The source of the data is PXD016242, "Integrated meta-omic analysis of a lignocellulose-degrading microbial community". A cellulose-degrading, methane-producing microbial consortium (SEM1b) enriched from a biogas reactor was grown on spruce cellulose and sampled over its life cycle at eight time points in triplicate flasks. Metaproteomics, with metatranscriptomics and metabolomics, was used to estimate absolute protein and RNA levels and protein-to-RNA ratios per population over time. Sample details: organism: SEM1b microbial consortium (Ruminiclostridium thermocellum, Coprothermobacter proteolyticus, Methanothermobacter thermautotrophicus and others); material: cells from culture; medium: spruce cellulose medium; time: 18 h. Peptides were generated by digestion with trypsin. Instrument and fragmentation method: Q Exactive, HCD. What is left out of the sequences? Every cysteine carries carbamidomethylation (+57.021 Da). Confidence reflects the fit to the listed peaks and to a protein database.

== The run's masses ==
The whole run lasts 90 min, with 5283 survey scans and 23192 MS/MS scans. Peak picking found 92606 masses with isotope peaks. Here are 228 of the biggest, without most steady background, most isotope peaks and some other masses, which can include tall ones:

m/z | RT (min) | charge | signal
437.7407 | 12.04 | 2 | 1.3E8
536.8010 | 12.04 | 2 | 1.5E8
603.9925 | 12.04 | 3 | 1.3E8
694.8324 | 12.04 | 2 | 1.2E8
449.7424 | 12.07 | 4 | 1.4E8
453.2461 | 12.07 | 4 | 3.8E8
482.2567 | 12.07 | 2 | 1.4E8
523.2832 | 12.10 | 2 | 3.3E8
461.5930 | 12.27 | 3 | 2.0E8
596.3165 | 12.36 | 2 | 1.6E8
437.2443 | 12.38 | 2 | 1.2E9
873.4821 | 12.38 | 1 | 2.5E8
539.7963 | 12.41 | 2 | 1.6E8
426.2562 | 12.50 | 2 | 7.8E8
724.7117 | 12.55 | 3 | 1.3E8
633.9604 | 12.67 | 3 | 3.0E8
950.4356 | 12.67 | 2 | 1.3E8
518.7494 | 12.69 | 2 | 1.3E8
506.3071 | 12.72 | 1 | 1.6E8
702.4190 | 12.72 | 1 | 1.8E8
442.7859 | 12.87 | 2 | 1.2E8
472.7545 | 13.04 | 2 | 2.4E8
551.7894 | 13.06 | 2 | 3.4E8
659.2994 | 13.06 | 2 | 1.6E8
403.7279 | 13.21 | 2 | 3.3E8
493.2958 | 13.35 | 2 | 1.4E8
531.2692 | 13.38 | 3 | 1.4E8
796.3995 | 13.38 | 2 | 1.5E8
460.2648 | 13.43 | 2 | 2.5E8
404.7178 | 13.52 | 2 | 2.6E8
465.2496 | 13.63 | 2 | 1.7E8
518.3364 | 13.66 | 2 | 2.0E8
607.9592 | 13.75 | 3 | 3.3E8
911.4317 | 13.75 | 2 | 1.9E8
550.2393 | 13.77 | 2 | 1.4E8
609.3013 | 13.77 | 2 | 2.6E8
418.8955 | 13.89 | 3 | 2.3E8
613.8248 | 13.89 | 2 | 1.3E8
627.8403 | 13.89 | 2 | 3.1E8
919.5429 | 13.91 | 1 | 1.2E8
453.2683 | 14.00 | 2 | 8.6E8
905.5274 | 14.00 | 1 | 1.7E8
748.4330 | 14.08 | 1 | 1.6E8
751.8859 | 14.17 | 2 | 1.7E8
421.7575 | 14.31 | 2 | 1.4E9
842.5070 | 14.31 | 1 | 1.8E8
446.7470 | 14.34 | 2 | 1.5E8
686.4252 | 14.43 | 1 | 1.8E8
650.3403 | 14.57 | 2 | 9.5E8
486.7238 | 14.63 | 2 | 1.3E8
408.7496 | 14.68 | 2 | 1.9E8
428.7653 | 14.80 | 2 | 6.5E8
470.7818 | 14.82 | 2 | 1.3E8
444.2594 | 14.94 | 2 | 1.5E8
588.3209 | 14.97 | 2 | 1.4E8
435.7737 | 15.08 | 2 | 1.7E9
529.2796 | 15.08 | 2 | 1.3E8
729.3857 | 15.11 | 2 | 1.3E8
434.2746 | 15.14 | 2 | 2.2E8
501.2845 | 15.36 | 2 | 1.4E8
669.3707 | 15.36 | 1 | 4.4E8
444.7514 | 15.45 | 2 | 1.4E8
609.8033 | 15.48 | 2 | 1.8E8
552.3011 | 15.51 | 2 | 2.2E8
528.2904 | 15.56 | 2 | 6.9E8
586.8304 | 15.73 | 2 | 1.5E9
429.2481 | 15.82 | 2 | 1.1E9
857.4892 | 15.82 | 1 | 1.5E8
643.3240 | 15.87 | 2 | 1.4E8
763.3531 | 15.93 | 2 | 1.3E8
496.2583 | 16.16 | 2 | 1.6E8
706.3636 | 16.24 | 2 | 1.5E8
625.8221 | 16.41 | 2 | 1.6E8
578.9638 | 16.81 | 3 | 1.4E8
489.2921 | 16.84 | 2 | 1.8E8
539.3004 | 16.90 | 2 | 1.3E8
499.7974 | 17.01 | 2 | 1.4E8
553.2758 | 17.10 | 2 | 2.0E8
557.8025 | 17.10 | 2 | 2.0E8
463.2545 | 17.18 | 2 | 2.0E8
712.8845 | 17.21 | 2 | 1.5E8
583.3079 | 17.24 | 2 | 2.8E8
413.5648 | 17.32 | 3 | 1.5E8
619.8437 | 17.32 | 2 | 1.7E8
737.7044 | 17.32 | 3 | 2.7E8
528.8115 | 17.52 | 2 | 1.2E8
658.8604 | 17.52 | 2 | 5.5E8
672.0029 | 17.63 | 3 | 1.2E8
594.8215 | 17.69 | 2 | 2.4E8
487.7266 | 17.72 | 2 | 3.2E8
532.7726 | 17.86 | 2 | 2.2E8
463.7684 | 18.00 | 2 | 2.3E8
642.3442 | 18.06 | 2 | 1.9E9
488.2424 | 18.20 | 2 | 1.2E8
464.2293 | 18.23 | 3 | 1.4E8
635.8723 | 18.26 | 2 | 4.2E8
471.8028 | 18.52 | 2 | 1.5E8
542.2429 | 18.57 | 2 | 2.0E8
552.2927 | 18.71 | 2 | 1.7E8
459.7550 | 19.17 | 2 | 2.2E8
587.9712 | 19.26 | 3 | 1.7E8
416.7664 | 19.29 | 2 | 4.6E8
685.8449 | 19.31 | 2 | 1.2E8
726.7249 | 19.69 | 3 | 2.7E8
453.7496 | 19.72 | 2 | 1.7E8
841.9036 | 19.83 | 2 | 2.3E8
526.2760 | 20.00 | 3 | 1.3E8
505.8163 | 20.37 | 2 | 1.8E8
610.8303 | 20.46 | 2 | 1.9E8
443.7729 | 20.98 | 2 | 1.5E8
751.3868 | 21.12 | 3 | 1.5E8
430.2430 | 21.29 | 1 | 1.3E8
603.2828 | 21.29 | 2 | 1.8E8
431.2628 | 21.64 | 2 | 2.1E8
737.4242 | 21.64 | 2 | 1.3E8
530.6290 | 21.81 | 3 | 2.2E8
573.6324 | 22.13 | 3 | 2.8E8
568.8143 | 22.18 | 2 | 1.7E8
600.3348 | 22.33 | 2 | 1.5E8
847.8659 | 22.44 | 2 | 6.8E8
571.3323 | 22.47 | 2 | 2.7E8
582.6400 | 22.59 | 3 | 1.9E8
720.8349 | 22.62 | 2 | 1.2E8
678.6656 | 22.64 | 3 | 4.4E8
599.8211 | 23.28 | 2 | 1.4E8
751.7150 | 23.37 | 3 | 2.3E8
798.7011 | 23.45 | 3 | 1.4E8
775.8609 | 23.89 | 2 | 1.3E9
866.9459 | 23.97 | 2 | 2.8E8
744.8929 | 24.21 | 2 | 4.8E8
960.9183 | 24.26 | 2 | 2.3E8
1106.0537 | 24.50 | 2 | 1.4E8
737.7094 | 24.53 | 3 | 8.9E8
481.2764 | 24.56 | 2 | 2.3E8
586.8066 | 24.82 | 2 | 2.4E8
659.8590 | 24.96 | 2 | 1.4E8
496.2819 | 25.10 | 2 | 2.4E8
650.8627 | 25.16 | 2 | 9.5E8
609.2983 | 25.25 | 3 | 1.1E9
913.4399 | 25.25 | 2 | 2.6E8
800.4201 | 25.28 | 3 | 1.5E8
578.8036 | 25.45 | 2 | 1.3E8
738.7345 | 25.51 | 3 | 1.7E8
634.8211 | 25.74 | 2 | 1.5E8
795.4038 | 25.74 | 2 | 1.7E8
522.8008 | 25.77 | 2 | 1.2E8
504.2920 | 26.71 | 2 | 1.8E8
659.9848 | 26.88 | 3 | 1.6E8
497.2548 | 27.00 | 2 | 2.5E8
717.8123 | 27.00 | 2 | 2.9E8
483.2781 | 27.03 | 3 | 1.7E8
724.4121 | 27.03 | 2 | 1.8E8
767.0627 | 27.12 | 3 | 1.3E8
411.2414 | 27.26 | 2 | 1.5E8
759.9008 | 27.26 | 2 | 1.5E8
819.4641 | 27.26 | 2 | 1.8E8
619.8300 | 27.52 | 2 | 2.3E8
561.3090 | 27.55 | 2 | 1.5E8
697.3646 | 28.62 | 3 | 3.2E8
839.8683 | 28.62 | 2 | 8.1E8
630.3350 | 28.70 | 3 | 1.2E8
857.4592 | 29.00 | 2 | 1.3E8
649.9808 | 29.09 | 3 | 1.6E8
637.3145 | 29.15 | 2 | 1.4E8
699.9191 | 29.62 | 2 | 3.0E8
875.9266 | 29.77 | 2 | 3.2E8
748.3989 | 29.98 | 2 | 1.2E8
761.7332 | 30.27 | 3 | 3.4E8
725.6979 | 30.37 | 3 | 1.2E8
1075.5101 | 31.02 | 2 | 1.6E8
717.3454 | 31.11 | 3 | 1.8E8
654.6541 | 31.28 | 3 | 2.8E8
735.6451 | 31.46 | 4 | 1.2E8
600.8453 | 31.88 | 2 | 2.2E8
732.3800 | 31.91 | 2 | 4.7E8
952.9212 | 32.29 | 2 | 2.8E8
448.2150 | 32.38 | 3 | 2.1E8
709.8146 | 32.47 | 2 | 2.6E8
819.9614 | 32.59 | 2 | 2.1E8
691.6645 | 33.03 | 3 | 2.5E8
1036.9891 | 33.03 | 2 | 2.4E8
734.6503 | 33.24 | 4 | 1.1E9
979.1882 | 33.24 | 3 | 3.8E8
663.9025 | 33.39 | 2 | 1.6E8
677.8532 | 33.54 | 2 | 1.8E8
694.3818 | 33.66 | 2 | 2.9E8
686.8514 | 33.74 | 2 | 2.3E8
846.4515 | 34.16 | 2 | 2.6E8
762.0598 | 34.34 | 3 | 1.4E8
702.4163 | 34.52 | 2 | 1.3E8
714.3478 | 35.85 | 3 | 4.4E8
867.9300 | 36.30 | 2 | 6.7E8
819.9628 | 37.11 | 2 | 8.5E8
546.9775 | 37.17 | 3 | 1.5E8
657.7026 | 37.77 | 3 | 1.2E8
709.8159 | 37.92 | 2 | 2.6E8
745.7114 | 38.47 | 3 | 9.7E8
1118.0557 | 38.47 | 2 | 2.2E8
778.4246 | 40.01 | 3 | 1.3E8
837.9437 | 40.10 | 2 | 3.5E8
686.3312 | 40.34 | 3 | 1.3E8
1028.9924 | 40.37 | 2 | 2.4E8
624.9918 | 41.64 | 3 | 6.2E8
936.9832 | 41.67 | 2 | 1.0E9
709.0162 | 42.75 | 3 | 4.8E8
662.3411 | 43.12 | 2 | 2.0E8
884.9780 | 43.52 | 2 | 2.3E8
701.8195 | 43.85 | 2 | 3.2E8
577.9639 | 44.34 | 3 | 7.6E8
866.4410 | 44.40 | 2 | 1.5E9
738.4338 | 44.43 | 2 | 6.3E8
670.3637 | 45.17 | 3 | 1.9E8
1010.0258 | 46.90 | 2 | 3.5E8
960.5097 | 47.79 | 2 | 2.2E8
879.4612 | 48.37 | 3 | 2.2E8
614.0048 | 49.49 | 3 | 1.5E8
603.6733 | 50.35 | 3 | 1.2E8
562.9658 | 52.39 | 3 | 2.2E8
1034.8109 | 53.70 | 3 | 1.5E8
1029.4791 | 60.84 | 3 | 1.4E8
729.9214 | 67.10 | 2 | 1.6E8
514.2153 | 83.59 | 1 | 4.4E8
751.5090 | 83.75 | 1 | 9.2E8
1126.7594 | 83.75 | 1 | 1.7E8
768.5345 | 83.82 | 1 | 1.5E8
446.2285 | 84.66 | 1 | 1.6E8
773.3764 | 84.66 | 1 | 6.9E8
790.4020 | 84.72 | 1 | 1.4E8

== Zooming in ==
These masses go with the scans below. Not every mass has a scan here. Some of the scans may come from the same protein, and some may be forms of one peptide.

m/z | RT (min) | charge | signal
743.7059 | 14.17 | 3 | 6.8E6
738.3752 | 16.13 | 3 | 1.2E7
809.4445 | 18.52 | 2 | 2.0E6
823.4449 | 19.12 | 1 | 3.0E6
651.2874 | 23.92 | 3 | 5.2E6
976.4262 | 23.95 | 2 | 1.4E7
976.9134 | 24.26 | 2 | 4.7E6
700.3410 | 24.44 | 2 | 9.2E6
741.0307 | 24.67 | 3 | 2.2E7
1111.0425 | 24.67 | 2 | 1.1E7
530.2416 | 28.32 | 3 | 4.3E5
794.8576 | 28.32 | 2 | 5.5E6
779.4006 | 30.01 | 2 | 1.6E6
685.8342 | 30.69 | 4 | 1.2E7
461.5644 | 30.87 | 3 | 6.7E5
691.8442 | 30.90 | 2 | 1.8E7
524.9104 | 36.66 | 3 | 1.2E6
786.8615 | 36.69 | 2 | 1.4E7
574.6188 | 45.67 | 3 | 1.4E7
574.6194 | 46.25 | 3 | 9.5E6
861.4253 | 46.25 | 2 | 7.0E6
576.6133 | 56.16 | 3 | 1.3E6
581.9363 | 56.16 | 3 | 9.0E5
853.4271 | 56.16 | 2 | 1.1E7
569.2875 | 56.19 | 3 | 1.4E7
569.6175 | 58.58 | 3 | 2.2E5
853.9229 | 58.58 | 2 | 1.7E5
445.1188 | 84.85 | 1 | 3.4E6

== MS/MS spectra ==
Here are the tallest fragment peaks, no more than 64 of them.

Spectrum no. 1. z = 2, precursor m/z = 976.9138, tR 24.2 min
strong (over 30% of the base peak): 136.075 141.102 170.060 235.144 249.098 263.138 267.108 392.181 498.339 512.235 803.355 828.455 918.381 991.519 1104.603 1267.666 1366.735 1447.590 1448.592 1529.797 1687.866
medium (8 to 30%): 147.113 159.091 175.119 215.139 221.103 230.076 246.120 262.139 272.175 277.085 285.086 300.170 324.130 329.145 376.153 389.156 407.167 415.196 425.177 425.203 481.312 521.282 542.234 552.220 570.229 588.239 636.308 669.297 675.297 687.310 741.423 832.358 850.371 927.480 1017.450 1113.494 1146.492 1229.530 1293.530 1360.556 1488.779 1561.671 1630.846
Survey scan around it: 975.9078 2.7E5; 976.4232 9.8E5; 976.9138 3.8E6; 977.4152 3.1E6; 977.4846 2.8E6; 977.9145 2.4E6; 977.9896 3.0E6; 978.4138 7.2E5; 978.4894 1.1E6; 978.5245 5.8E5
First choice: YVEISSCSNFEDFQAR with an M+1 precursor, probability 0.40; else something else, probability 0.60
Protein: Serine--tRNA ligase (serS, A3DI04, Acetivibrio thermocellus), if the peptide is right
Identified fragments: y1 at 175.119, y4 at 521.282, y5 at 636.308, y9 at 1113.494, y11 at 1360.556, y12 at 1447.590, b2 at 263.138, b3 at 392.181, a2 at 235.144, immonium Y at 136.075, y12 M+1 at 1448.592

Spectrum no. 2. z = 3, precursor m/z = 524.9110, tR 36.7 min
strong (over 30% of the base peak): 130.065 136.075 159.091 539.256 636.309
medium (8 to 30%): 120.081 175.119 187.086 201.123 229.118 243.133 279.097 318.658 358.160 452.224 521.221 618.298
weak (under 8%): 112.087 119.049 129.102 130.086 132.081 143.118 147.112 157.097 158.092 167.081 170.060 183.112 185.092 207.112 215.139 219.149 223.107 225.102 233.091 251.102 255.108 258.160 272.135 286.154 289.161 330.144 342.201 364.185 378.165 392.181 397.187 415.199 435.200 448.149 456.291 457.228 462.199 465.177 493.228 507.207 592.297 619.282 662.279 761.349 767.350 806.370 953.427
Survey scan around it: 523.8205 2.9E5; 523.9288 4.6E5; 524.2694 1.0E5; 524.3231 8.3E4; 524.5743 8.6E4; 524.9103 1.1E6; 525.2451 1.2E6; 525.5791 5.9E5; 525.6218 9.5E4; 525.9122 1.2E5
First choice: YDIEVWMPSYNR, probability 0.99
Protein: Serine--tRNA ligase (serS, A3DI04, Acetivibrio thermocellus)
Identified fragments: y1 at 175.119, y2 at 289.161, y3 at 452.224, y4 at 539.256, y5 at 636.309, y5^2 at 318.658, y6 at 767.350, y7 at 953.427, b2 at 279.097, b3 at 392.181, b4 at 521.221, b6 at 806.370, y1-17 at 158.092, y2-17 at 272.135, y3-17 at 435.200, y5-18 at 618.298, y5-17 at 619.282, a2 at 251.102, a3 at 364.185, a4 at 493.228, int(PS-28) at 157.097, int(PS-18) at 167.081, int(PS) at 185.092, int(DI-28) at 201.123, int(IE-28) at 215.139, int(DI) at 229.118, int(IE) at 243.133, int(VW-28) at 258.160, int(VW) at 286.154, int(IEV) at 342.201, int(DIE) at 358.160, int(EVW-18) at 397.187, int(EVW) at 415.199, int(DIEV) at 457.228, int(PSYN) at 462.199, immonium R-17 at 112.087, immonium Y at 136.075, immonium W at 159.091

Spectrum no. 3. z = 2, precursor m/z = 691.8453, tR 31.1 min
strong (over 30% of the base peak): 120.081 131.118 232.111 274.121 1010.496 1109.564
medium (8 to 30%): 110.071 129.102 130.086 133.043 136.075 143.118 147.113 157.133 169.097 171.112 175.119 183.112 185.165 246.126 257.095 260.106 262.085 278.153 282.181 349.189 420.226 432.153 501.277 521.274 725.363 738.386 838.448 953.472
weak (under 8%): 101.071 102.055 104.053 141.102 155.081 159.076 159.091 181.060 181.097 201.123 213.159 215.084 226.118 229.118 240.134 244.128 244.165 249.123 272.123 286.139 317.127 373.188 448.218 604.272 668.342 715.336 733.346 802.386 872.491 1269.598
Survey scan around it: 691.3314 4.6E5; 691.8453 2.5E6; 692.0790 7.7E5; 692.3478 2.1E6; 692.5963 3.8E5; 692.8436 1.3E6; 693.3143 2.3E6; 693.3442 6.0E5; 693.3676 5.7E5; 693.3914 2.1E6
First choice: ICVGDLGFTAAMK, probability 0.99
Protein: Serine--tRNA ligase (serS, A3DI04, Acetivibrio thermocellus)
Identified fragments: y1 at 147.113, y2 at 278.153, y3 at 349.189, y4 at 420.226, y5 at 521.274, y6 at 668.342, y7 at 725.363, y8 at 838.448, y9 at 953.472, y10 at 1010.496, y11 at 1109.564, y12 at 1269.598, b2 at 274.121, b3 at 373.188, b7 at 715.336, y1-18 at 129.102, y1-17 at 130.086, a2 at 246.126, int(LG-28) at 143.118, int(LG) at 171.112, int(DL-28) at 201.123, int(TAA-18) at 226.118, int(DL) at 229.118, int(CV-28) at 232.111, int(TAA) at 244.128, int(FT) at 249.123, int(CV) at 260.106, int(VGD) at 272.123, int(GDL) at 286.139, int(CVG) at 317.127, int(CVGD) at 432.153, immonium M at 104.053, immonium F at 120.081, immonium C(cam) at 133.043

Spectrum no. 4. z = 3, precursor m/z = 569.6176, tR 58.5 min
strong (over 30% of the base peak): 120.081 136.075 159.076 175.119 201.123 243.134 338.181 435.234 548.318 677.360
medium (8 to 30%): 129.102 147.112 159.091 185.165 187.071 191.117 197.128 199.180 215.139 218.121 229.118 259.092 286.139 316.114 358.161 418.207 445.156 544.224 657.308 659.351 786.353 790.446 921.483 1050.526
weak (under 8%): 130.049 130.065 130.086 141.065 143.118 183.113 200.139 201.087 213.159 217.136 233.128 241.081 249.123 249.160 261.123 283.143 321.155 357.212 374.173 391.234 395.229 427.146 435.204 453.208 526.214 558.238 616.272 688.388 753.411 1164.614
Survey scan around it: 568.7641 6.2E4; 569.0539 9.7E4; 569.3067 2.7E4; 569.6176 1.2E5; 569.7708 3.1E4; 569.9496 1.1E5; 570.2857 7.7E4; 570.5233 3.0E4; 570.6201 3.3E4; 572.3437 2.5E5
First choice: DAEEVLQ[Deamidated]MLEIPYR, probability 0.98
Protein: Serine--tRNA ligase (serS, A3DI04, Acetivibrio thermocellus)
Identified fragments: y1 at 175.119, y2 at 338.181, y3 at 435.234, y3^2 at 218.121, y4 at 548.318, y5 at 677.360, y6 at 790.446, y7 at 921.483, y8 at 1050.526, b2 at 187.071, b3 at 316.114, b4 at 445.156, b5 at 544.224, b6 at 657.308, b7 at 786.353, y2-17 at 321.155, y3-17 at 418.207, y5-18 at 659.351, b4-18 at 427.146, b5-18 at 526.214, a2 at 159.076, int(VL-28) at 185.165, int(AE) at 201.087, int(EV-28) at 201.123, int(VL) at 213.159, int(LQ[Deamidated]-28) at 215.139, int(EV) at 229.118, int(PY-28) at 233.128, int(EE-18) at 241.081, int(LQ[Deamidated]) at 243.134, int(EE) at 259.092, int(PY) at 261.123, int(EEV) at 358.161, int(LQ[Deamidated]M) at 374.173, immonium Y at 136.075

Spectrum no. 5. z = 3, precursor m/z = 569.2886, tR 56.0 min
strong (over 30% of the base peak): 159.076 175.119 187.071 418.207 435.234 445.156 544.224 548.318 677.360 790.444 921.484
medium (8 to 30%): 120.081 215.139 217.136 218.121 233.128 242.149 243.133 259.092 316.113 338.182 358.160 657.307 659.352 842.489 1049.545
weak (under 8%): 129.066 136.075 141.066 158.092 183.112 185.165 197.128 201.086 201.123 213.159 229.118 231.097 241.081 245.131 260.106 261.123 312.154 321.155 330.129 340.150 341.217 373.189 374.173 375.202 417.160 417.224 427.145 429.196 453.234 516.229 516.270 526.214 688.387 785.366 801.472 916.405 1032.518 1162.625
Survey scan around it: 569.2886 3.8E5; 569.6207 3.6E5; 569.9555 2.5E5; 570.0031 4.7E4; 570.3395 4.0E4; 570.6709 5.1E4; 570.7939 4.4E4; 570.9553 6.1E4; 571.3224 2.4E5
Against scan 4, this peptide measures about 0.99 Da lighter. The peaks in common include that scan's y1, y2, y3, y3^2, y4, y5, y6 and y7. Shifted by that mass: that scan's b7 to 785.366, y8 to 1049.545.
First choice: DAEEVLQMLEIPYR, probability 0.99
Protein: Serine--tRNA ligase (serS, A3DI04, Acetivibrio thermocellus)
Identified fragments: y1 at 175.119, y2 at 338.182, y3 at 435.234, y3^2 at 218.121, y4 at 548.318, y5 at 677.360, y6 at 790.444, y7 at 921.484, y8 at 1049.545, y9 at 1162.625, b2 at 187.071, b3 at 316.113, b4 at 445.156, b5 at 544.224, b6 at 657.307, b7 at 785.366, b8 at 916.405, y1-17 at 158.092, y2-17 at 321.155, y3-18 at 417.224, y3-17 at 418.207, y5-18 at 659.352, y8-17 at 1032.518, y8-18^2 at 516.270, b4-18 at 427.145, b5-18 at 526.214, a2 at 159.076, a4 at 417.160, a5 at 516.229, int(VL-28) at 185.165, int(AE) at 201.086, int(EV-28) at 201.123, int(VL) at 213.159, int(LE-28) at 215.139, int(ML-28) at 217.136, int(EV) at 229.118, int(EE-28) at 231.097, int(PY-28) at 233.128, int(EE-18) at 241.081, int(LQ) at 242.149, int(LE) at 243.133, int(ML) at 245.131, int(EE) at 259.092, int(QM) at 260.106, int(PY) at 261.123, int(AEE) at 330.129, int(EEV-18) at 340.150, int(VLQ) at 341.217, int(EEV) at 358.160, int(LQM) at 373.189, int(MLE) at 374.173, int(AEEV) at 429.196, immonium Y at 136.075

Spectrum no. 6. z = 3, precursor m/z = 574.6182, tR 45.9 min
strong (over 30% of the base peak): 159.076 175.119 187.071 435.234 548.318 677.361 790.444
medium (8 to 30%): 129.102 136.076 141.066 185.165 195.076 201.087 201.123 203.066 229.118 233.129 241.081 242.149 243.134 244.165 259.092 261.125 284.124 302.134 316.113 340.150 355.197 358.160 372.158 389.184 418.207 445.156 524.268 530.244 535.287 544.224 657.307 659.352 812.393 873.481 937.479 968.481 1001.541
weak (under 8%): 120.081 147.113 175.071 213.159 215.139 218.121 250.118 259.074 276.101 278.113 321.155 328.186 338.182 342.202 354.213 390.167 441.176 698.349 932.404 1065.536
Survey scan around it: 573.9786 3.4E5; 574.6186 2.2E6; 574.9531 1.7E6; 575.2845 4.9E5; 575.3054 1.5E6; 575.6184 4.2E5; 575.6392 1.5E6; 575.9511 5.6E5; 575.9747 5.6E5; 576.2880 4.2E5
Relative to scan 5, the neutral mass is about 15.99 Da heavier. Recurring here: that scan's b6, y1, y2, y3, y3^2, y4, y5 and y6. Shifted by that mass: scan 5's b8 to 932.404, y7 to 937.479, y8 to 1065.536.
First choice: DAEEVLQM[Oxidation]LEIPYR, probability 0.99
Protein: Serine--tRNA ligase (serS, A3DI04, Acetivibrio thermocellus)
Identified fragments: y1 at 175.119, y2 at 338.182, y3 at 435.234, y3^2 at 218.121, y4 at 548.318, y5 at 677.361, y6 at 790.444, y7 at 937.479, y8 at 1065.536, b2 at 187.071, b3 at 316.113, b4 at 445.156, b5 at 544.224, b6 at 657.307, b8 at 932.404, y2-17 at 321.155, y3-17 at 418.207, y5-18 at 659.352, y7-64 at 873.481, y8-64 at 1001.541, y8-18^2 at 524.268, a2 at 159.076, int(VL-28) at 185.165, int(AE) at 201.087, int(EV-28) at 201.123, int(VL) at 213.159, int(LE-28) at 215.139, int(EV) at 229.118, int(M[Oxidation]L-28) at 233.129, int(EE-18) at 241.081, int(LQ) at 242.149, int(LE) at 243.134, int(EE) at 259.092, int(M[Oxidation]L) at 261.125, int(QM[Oxidation]) at 276.101, int(EEV-18) at 340.150, int(EVL) at 342.202, int(EEV) at 358.160, int(M[Oxidation]LE-18) at 372.158, int(LQM[Oxidation]) at 389.184, int(M[Oxidation]LE) at 390.167, immonium Y at 136.076

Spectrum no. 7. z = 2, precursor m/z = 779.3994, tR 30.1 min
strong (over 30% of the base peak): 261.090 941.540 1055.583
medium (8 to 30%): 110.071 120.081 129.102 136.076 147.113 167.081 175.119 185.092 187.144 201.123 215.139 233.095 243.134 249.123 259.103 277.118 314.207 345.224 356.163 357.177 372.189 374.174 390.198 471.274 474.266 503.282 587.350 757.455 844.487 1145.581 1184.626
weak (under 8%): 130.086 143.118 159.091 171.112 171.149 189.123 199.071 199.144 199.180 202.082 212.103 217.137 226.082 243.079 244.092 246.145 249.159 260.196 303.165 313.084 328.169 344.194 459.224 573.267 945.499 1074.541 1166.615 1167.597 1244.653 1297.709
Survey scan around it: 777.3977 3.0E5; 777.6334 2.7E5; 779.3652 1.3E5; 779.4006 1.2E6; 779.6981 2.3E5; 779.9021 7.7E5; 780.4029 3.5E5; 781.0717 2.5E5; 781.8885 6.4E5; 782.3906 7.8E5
First choice: EMLENPDGIIEGIK, probability 0.90
Protein: Ion-translocating oxidoreductase complex subunit C (rnfC, L7VRW4, Thermoclostridium stercorarium)
Identified fragments: y1 at 147.113, y2 at 260.196, y8 at 844.487, y9 at 941.540, y9^2 at 471.274, y10 at 1055.583, y11 at 1184.626, y12 at 1297.709, b2 at 261.090, b3 at 374.174, y1-18 at 129.102, y1-17 at 130.086, y11-18 at 1166.615, y11-17 at 1167.597, b2-18 at 243.079, b3-18 at 356.163, a2 at 233.095, int(LEN) at 357.177

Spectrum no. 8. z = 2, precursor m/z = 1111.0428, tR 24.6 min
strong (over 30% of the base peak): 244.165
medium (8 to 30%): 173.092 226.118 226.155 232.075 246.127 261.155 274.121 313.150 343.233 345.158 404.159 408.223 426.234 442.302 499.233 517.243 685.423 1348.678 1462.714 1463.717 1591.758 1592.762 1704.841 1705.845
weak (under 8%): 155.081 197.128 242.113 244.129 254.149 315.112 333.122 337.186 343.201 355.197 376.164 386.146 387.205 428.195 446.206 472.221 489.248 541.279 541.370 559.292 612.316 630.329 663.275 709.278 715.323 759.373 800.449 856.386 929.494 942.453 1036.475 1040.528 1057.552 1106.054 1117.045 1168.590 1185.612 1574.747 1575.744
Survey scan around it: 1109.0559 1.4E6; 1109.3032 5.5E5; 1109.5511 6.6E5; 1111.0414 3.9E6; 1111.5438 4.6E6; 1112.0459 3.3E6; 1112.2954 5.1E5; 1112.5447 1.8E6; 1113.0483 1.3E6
First choice: ATACILENYQQEDGSVVVPK, probability 0.99
Protein: Serine--tRNA ligase (serS, A3DI04, Acetivibrio thermocellus)
Identified fragments: y2 at 244.165, y3 at 343.233, y4 at 442.302, y5 at 541.370, y7 at 685.423, y8 at 800.449, y9 at 929.494, y10 at 1057.552, y11 at 1185.612, y12 at 1348.678, y13 at 1462.714, y14 at 1591.758, y15 at 1704.841, b2 at 173.092, b3 at 244.129, b4 at 404.159, b5 at 517.243, b6 at 630.329, b7 at 759.373, b9 at 1036.475, y2-18 at 226.155, y10-17 at 1040.528, y11-17 at 1168.590, b2-18 at 155.081, b3-18 at 226.118, b4-18 at 386.146, b5-18 at 499.233, b6-18 at 612.316, b8-17 at 856.386, a4 at 376.164, a5 at 489.248, int(VP) at 197.128, int(AC) at 232.075, int(CI-28) at 246.127, int(CI) at 274.121, int(TAC-18) at 315.112, int(TAC) at 333.122, int(ACI) at 345.158, int(CIL) at 387.205, int(TACI) at 446.206, y13 M+1 at 1463.717, y14 M+1 at 1592.762, y15 M+1 at 1705.845

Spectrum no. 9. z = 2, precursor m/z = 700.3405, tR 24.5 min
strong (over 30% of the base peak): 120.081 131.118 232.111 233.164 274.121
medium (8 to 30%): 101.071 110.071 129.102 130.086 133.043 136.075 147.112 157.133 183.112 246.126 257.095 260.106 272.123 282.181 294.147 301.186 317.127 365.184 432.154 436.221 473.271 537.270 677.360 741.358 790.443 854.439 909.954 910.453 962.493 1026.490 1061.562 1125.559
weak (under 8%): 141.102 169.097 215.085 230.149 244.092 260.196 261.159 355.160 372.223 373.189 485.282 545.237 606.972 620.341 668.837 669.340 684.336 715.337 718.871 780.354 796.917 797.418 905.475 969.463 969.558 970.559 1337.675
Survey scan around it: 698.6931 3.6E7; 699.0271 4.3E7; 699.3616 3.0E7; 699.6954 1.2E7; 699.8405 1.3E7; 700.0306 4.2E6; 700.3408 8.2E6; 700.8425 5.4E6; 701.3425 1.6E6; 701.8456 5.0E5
First choice: ICVGDLGFTAAM[Oxidation]K with an M+1 precursor, probability 0.99
Protein: Serine--tRNA ligase (serS, A3DI04, Acetivibrio thermocellus)
Identified fragments: y1 at 147.112, y2 at 294.147, y3 at 365.184, y4 at 436.221, y5 at 537.270, y6 at 684.336, y7 at 741.358, y8 at 854.439, y9 at 969.463, y10 at 1026.490, y11 at 1125.559, b2 at 274.121, b3 at 373.189, b5 at 545.237, b7 at 715.337, y1-18 at 129.102, y1-17 at 130.086, y2-64 at 230.149, y3-64 at 301.186, y4-64 at 372.223, y5-64 at 473.271, y6-64 at 620.341, y7-64 at 677.360, y8-64 at 790.443, y9-64 at 905.475, y10-64 at 962.493, y11-64 at 1061.562, a2 at 246.126, int(VGD) at 272.123, int(CVG) at 317.127, int(CVGD) at 432.154, immonium F at 120.081, immonium C(cam) at 133.043

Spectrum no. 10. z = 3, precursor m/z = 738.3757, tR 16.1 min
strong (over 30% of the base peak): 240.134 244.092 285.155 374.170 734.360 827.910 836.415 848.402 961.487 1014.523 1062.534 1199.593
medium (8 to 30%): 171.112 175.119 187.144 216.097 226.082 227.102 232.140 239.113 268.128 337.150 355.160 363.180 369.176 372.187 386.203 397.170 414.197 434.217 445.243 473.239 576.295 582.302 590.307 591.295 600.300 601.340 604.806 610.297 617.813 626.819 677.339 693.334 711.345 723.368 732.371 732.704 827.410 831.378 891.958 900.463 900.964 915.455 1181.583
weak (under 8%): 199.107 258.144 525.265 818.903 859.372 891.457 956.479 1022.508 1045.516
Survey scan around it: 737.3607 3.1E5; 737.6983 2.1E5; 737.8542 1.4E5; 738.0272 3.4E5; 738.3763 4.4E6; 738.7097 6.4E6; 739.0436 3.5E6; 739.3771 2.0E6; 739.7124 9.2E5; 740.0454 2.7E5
First choice: GLNEKPEFVHTLNGSGVAMGR, probability 0.99
Protein: Serine--tRNA ligase (serS, A3DI04, Acetivibrio thermocellus)
Identified fragments: y1 at 175.119, y2 at 232.140, y3 at 363.180, y4 at 434.217, y6 at 590.307, y7 at 677.339, y8 at 734.360, y9 at 848.402, y10 at 961.487, y11 at 1062.534, y12 at 1199.593, y12^2 at 600.300, y14^2 at 723.368, y16^2 at 836.415, y17^2 at 900.463, b2 at 171.112, b3 at 285.155, b4 at 414.197, b8 at 915.455, b9 at 1014.523, b10^2 at 576.295, b11^2 at 626.819, y9-17 at 831.378, y11-17 at 1045.516, y12-18 at 1181.583, y12-18^2 at 591.295, y16-18^2 at 827.410, y16-17^2 at 827.910, y17-18^2 at 891.457, y17-17^2 at 891.958, y18-17^2 at 956.479, b3-17 at 268.128, b4-17 at 397.170, b5-17 at 525.265, b11-18^2 at 617.813, a4 at 386.203, precursor-18^3 at 732.371, precursor-17^3 at 732.704, int(PE-28) at 199.107, int(NE-28) at 216.097, int(NE-18) at 226.082, int(PE) at 227.102, int(HT) at 239.113, int(EK-18) at 240.134, int(NE) at 244.092, int(EK) at 258.144, int(NEK) at 372.187, int(PEF) at 374.170, int(PEFV) at 473.239, int(PEFVH) at 610.297, int(PEFVHT) at 711.345, y17^2 M+1 at 900.964

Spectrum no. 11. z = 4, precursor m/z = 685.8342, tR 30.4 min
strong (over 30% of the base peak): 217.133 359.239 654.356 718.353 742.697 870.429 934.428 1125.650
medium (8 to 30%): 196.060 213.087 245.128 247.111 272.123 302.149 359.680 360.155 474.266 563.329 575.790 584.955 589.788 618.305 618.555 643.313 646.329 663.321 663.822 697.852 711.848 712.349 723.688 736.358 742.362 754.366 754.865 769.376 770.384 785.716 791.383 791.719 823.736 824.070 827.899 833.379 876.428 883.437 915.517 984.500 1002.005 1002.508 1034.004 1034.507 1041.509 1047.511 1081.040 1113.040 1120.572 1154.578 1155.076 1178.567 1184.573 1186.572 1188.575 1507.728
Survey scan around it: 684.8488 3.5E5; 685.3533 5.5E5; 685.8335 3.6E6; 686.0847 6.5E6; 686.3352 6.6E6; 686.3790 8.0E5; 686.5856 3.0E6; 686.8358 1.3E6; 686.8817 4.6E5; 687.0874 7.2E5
First choice: unidentified

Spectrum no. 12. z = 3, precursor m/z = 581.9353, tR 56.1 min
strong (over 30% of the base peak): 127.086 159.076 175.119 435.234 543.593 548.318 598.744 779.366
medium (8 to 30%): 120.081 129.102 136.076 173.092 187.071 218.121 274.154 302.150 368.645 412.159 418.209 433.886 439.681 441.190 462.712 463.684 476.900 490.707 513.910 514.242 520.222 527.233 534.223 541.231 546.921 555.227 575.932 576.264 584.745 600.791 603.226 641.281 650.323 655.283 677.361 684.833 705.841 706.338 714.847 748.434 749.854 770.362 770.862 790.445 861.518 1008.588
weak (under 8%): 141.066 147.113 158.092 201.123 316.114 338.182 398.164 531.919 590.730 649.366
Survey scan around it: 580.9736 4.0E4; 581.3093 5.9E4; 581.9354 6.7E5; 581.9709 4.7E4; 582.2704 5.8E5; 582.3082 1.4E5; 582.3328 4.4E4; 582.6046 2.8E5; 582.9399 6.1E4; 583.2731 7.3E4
First choice: unknown

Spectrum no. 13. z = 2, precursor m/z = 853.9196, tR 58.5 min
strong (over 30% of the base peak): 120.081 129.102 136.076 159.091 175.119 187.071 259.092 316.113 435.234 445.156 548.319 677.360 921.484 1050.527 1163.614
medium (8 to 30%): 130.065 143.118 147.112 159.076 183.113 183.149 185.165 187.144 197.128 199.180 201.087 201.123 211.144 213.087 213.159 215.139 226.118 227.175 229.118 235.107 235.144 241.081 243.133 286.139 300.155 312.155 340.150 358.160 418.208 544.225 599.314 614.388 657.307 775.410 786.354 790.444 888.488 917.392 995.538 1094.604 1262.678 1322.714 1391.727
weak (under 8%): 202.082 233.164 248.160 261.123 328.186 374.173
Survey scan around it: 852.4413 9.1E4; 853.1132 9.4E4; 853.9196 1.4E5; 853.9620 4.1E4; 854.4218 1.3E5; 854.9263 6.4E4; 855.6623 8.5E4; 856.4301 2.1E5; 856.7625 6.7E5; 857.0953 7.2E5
The same neutral mass as scan 4, in a different charge state and at about the same time. The peaks in common include that scan's b7, y1, y3, y4, y5, y6, y7 and y8.
First choice: DAEEVLQ[Deamidated]MLEIPYR, probability 0.99
Protein: Serine--tRNA ligase (serS, A3DI04, Acetivibrio thermocellus)
Identified fragments: y1 at 175.119, y3 at 435.234, y4 at 548.319, y5 at 677.360, y6 at 790.444, y7 at 921.484, y8 at 1050.527, y9 at 1163.614, y10 at 1262.678, y11 at 1391.727, b2 at 187.071, b3 at 316.113, b4 at 445.156, b5 at 544.225, b6 at 657.307, b7 at 786.354, b8 at 917.392, y3-17 at 418.208, a2 at 159.076, int(IP-28) at 183.149, int(VL-28) at 185.165, int(AE) at 201.087, int(EV-28) at 201.123, int(IP) at 211.144, int(VL) at 213.159, int(LQ[Deamidated]-28) at 215.139, int(EV) at 229.118, int(EE-18) at 241.081, int(LQ[Deamidated]) at 243.133, int(EE) at 259.092, int(PY) at 261.123, int(EEV-18) at 340.150, int(EEV) at 358.160, int(LQ[Deamidated]M) at 374.173, immonium Y at 136.076

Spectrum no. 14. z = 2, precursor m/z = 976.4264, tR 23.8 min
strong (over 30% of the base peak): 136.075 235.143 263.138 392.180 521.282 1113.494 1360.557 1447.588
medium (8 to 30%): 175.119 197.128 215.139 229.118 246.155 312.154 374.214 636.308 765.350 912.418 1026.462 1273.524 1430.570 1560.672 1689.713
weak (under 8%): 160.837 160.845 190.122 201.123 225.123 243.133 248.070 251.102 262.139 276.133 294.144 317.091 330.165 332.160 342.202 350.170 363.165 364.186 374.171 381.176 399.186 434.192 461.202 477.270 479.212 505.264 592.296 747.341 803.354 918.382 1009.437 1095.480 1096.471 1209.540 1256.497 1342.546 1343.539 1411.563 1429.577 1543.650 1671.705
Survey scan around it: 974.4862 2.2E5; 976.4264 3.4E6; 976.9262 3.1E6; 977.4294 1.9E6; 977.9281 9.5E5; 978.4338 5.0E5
First choice: YVEISSCSNFEDFQAR, probability 0.99
Protein: Serine--tRNA ligase (serS, A3DI04, Acetivibrio thermocellus)
Identified fragments: y1 at 175.119, y2 at 246.155, y3 at 374.214, y4 at 521.282, y5 at 636.308, y6 at 765.350, y7 at 912.418, y8 at 1026.462, y9 at 1113.494, y10 at 1273.524, y11 at 1360.557, y12 at 1447.588, y13 at 1560.672, y14 at 1689.713, b2 at 263.138, b3 at 392.180, b4 at 505.264, b5 at 592.296, y6-18 at 747.341, y8-17 at 1009.437, y9-18 at 1095.480, y9-17 at 1096.471, y10-17 at 1256.497, y11-18 at 1342.546, y11-17 at 1343.539, y12-18 at 1429.577, y12-17 at 1430.570, y13-17 at 1543.650, y14-18 at 1671.705, b3-18 at 374.171, a2 at 235.143, a3 at 364.186, a4 at 477.270, int(IS) at 201.123, int(EI-28) at 215.139, int(EI-18) at 225.123, int(VE) at 229.118, int(EI) at 243.133, int(SC) at 248.070, int(FQ) at 276.133, int(EIS-18) at 312.154, int(EIS) at 330.165, int(VEI) at 342.202, immonium Y at 136.075

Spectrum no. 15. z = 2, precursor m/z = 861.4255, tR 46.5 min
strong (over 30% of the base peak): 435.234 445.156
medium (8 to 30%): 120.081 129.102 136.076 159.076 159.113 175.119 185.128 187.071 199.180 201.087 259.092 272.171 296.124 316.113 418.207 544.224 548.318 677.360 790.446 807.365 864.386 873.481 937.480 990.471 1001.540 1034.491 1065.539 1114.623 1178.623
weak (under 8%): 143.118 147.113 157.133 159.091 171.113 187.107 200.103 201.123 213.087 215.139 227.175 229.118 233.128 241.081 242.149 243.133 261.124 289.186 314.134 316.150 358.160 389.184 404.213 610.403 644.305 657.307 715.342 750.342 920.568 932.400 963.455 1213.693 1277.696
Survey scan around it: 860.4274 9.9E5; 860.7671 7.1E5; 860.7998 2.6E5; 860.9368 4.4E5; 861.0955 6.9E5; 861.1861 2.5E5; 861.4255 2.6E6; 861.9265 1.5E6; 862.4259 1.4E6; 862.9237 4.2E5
Same neutral mass as scan 6, in a different charge state. Recurring here: that scan's b8, y1, y3, y4, y5, y6, y7 and y8.
First choice: DAEEVLQM[Oxidation]LEIPYR, probability 0.99
Protein: Serine--tRNA ligase (serS, A3DI04, Acetivibrio thermocellus)
Identified fragments: y1 at 175.119, y3 at 435.234, y4 at 548.318, y5 at 677.360, y6 at 790.446, y7 at 937.480, y8 at 1065.539, y9 at 1178.623, y10 at 1277.696, b2 at 187.071, b3 at 316.113, b4 at 445.156, b5 at 544.224, b6 at 657.307, b8 at 932.400, y3-17 at 418.207, y7-64 at 873.481, y8-64 at 1001.540, y9-64 at 1114.623, y10-64 at 1213.693, a2 at 159.076, int(AE) at 201.087, int(EV-28) at 201.123, int(LE-28) at 215.139, int(EV) at 229.118, int(PY-28) at 233.128, int(EE-18) at 241.081, int(LQ) at 242.149, int(LE) at 243.133, int(EE) at 259.092, int(PY) at 261.124, int(EEV) at 358.160, int(LQM[Oxidation]) at 389.184, immonium Y at 136.076

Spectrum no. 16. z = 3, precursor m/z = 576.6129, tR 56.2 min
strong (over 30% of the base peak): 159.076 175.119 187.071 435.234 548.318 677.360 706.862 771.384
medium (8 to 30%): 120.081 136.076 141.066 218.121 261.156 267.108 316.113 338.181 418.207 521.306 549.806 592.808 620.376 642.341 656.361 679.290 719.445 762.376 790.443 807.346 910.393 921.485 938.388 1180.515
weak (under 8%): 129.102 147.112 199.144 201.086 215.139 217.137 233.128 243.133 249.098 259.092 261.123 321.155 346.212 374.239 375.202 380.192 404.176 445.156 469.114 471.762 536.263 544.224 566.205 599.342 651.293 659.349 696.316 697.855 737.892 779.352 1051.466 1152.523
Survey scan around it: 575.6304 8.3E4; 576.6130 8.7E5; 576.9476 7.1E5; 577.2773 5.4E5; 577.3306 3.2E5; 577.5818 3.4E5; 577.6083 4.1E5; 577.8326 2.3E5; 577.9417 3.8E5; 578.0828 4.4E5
First choice: no reliable match

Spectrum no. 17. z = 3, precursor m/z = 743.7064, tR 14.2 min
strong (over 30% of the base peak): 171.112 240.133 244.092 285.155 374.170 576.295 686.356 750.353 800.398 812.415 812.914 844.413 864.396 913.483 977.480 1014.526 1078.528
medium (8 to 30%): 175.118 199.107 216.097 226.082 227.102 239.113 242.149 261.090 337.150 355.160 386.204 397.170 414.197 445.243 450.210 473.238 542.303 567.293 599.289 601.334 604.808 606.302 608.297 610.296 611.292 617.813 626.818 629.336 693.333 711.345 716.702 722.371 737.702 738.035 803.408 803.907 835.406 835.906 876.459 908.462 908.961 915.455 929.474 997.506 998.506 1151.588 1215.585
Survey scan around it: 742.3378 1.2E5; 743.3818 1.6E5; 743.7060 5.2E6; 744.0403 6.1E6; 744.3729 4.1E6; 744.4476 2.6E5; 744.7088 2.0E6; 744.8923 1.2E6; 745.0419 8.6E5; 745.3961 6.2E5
Compared with scan 10, this peptide measures about 15.99 Da heavier. The peaks in common include that scan's b2, b3, b4, b8, b9, b10^2, b11^2 and y1. Moved by the same mass: that scan's y4 to 450.210, y6 to 606.302, y7 to 693.333, y8 to 750.353, y9 to 864.396.
First choice: GLNEKPEFVHTLNGSGVAM[Oxidation]GR, probability 0.99
Protein: Serine--tRNA ligase (serS, A3DI04, Acetivibrio thermocellus)
Identified fragments: y1 at 175.118, y4 at 450.210, y6 at 606.302, y7 at 693.333, y8 at 750.353, y9 at 864.396, y10 at 977.480, y11 at 1078.528, y12 at 1215.585, y12^2 at 608.297, y16^2 at 844.413, y17^2 at 908.462, b2 at 171.112, b3 at 285.155, b4 at 414.197, b8 at 915.455, b9 at 1014.526, b10 at 1151.588, b10^2 at 576.295, b11^2 at 626.818, b15^2 at 812.415, y6-64 at 542.303, y7-64 at 629.336, y8-64 at 686.356, y9-64 at 800.398, y10-64 at 913.483, y12-18^2 at 599.289, y16-18^2 at 835.406, y16-17^2 at 835.906, y17-64^2 at 876.459, b4-17 at 397.170, b10-18^2 at 567.293, b11-18^2 at 617.813, b15-18^2 at 803.408, a4 at 386.204, precursor-64^3 at 722.371, precursor-18^3 at 737.702, precursor-17^3 at 738.035, int(PE-28) at 199.107, int(NE-28) at 216.097, int(NE-18) at 226.082, int(PE) at 227.102, int(HT) at 239.113, int(NE) at 244.092, int(PEF) at 374.170, int(PEFV) at 473.238, int(PEFVH) at 610.296, int(PEFVHT) at 711.345, b15-18^2 M+1 at 803.907, b15^2 M+1 at 812.914, y17^2 M+1 at 908.961

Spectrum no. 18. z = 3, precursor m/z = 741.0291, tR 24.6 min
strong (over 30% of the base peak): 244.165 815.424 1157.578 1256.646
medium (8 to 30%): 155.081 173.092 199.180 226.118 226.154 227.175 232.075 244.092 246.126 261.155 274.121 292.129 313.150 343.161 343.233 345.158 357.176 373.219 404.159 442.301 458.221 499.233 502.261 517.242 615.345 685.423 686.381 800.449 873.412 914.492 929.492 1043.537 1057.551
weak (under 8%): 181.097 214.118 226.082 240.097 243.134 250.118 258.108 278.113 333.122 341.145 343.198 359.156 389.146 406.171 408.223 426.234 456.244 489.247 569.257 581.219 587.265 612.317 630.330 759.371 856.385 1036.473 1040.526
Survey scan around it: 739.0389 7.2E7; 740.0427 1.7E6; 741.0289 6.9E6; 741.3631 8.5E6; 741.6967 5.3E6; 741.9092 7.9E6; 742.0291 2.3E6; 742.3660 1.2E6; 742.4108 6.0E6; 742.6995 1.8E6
The same neutral mass as scan 8, at another charge and at about the same time. The peaks in common include scan 8's b9, y2, y3, y4, y7, y8, y9 and y10.
First choice: ATACILENYQQEDGSVVVPK, probability 0.99
Protein: Serine--tRNA ligase (serS, A3DI04, Acetivibrio thermocellus)
Identified fragments: y2 at 244.165, y3 at 343.233, y4 at 442.301, y7 at 685.423, y8 at 800.449, y9 at 929.492, y10 at 1057.551, b2 at 173.092, b4 at 404.159, b5 at 517.242, b6 at 630.330, b7 at 759.371, b8 at 873.412, b9 at 1036.473, y2-18 at 226.154, y9-18^2 at 456.244, y10-17 at 1040.526, b2-18 at 155.081, b3-18 at 226.118, b5-18 at 499.233, b6-18 at 612.317, b8-17 at 856.385, a5 at 489.247, int(TAC) at 333.122, int(GSVV) at 343.198, int(ACI) at 345.158, int(LEN) at 357.176, int(DGSV) at 359.156, int(NYQ) at 406.171

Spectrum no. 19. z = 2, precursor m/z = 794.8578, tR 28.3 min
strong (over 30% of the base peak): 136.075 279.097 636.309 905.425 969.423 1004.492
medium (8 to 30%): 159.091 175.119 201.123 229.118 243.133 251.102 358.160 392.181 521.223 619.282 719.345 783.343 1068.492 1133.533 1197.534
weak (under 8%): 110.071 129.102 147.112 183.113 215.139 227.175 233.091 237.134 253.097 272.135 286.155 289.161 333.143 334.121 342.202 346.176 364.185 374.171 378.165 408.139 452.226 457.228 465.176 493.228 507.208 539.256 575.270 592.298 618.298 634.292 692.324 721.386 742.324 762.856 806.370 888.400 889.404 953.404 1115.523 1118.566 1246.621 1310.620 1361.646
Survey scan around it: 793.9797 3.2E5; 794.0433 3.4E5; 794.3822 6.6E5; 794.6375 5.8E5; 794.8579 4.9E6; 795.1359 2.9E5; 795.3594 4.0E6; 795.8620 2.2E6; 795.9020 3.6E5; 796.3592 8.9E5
Compared with scan 2, this peptide measures about 15.99 Da heavier. Shared peaks include that scan's b3, b4, b6, y1, y2, y3, y4 and y5. Shifted by that mass: scan 2's y6 to 783.343, y7 to 969.423.
First choice: YDIEVWM[Oxidation]PSYNR, probability 0.99
Protein: Serine--tRNA ligase (serS, A3DI04, Acetivibrio thermocellus)
Identified fragments: y1 at 175.119, y2 at 289.161, y3 at 452.226, y4 at 539.256, y5 at 636.309, y6 at 783.343, y7 at 969.423, y8 at 1068.492, y9 at 1197.534, y10 at 1310.620, b2 at 279.097, b3 at 392.181, b4 at 521.223, b6 at 806.370, b7 at 953.404, y2-17 at 272.135, y5-18 at 618.298, y5-17 at 619.282, y6-64 at 719.345, y7-64 at 905.425, y8-64 at 1004.492, y9-64 at 1133.533, y10-64 at 1246.621, y11-64 at 1361.646, b3-18 at 374.171, b7-64 at 889.404, a2 at 251.102, a3 at 364.185, a4 at 493.228, precursor-64^2 at 762.856, int(DI-28) at 201.123, int(IE-28) at 215.139, int(DI) at 229.118, int(IE) at 243.133, int(VW) at 286.155, int(WM[Oxidation]) at 334.121, int(IEV) at 342.202, int(DIE) at 358.160, int(DIEV) at 457.228, immonium Y at 136.075, immonium W at 159.091

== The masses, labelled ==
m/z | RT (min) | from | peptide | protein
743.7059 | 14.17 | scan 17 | GLNEKPEFVHTLNGSGVAM[Oxidation]GR | serS
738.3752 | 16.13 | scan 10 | GLNEKPEFVHTLNGSGVAMGR | serS
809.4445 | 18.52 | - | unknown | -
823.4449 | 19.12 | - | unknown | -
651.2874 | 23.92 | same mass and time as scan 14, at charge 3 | YVEISSCSNFEDFQAR | serS
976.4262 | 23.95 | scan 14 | YVEISSCSNFEDFQAR | serS
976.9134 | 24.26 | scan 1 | YVEISSCSNFEDFQAR with an M+1 precursor (only a guess) | serS, if the peptide is right
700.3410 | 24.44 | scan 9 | ICVGDLGFTAAM[Oxidation]K with an M+1 precursor | serS
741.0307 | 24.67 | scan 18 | ATACILENYQQEDGSVVVPK | serS
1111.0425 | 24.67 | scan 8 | ATACILENYQQEDGSVVVPK | serS
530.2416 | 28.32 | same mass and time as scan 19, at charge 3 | YDIEVWM[Oxidation]PSYNR | serS
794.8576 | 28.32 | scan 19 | YDIEVWM[Oxidation]PSYNR | serS
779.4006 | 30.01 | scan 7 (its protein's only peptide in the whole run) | EMLENPDGIIEGIK | rnfC (rests on one peptide)
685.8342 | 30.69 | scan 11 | unknown | -
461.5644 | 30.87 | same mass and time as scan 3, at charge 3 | ICVGDLGFTAAMK | serS
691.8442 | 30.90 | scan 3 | ICVGDLGFTAAMK | serS
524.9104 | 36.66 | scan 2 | YDIEVWMPSYNR | serS
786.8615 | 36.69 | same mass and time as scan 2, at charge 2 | YDIEVWMPSYNR | serS
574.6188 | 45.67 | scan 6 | DAEEVLQM[Oxidation]LEIPYR | serS
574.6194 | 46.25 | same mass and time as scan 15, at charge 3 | DAEEVLQM[Oxidation]LEIPYR | serS
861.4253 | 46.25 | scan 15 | DAEEVLQM[Oxidation]LEIPYR | serS
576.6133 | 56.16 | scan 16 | unknown | -
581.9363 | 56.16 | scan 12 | unknown | -
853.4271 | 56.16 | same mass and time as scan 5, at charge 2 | DAEEVLQMLEIPYR | serS
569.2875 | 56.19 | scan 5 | DAEEVLQMLEIPYR | serS
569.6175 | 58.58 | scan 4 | DAEEVLQ[Deamidated]MLEIPYR | serS
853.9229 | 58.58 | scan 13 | DAEEVLQ[Deamidated]MLEIPYR | serS
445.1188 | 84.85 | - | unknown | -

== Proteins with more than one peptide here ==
- Scans 2, 3, 4, 5, 6, 8, 9, 10, 13, 14, 15, 17, 18 and 19: 6 peptides of Serine--tRNA ligase (serS, A3DI04, Acetivibrio thermocellus). These scans cover residues 304-317, 321-361 and 370-410 of its 423 residues. Scan 1 may belong here too.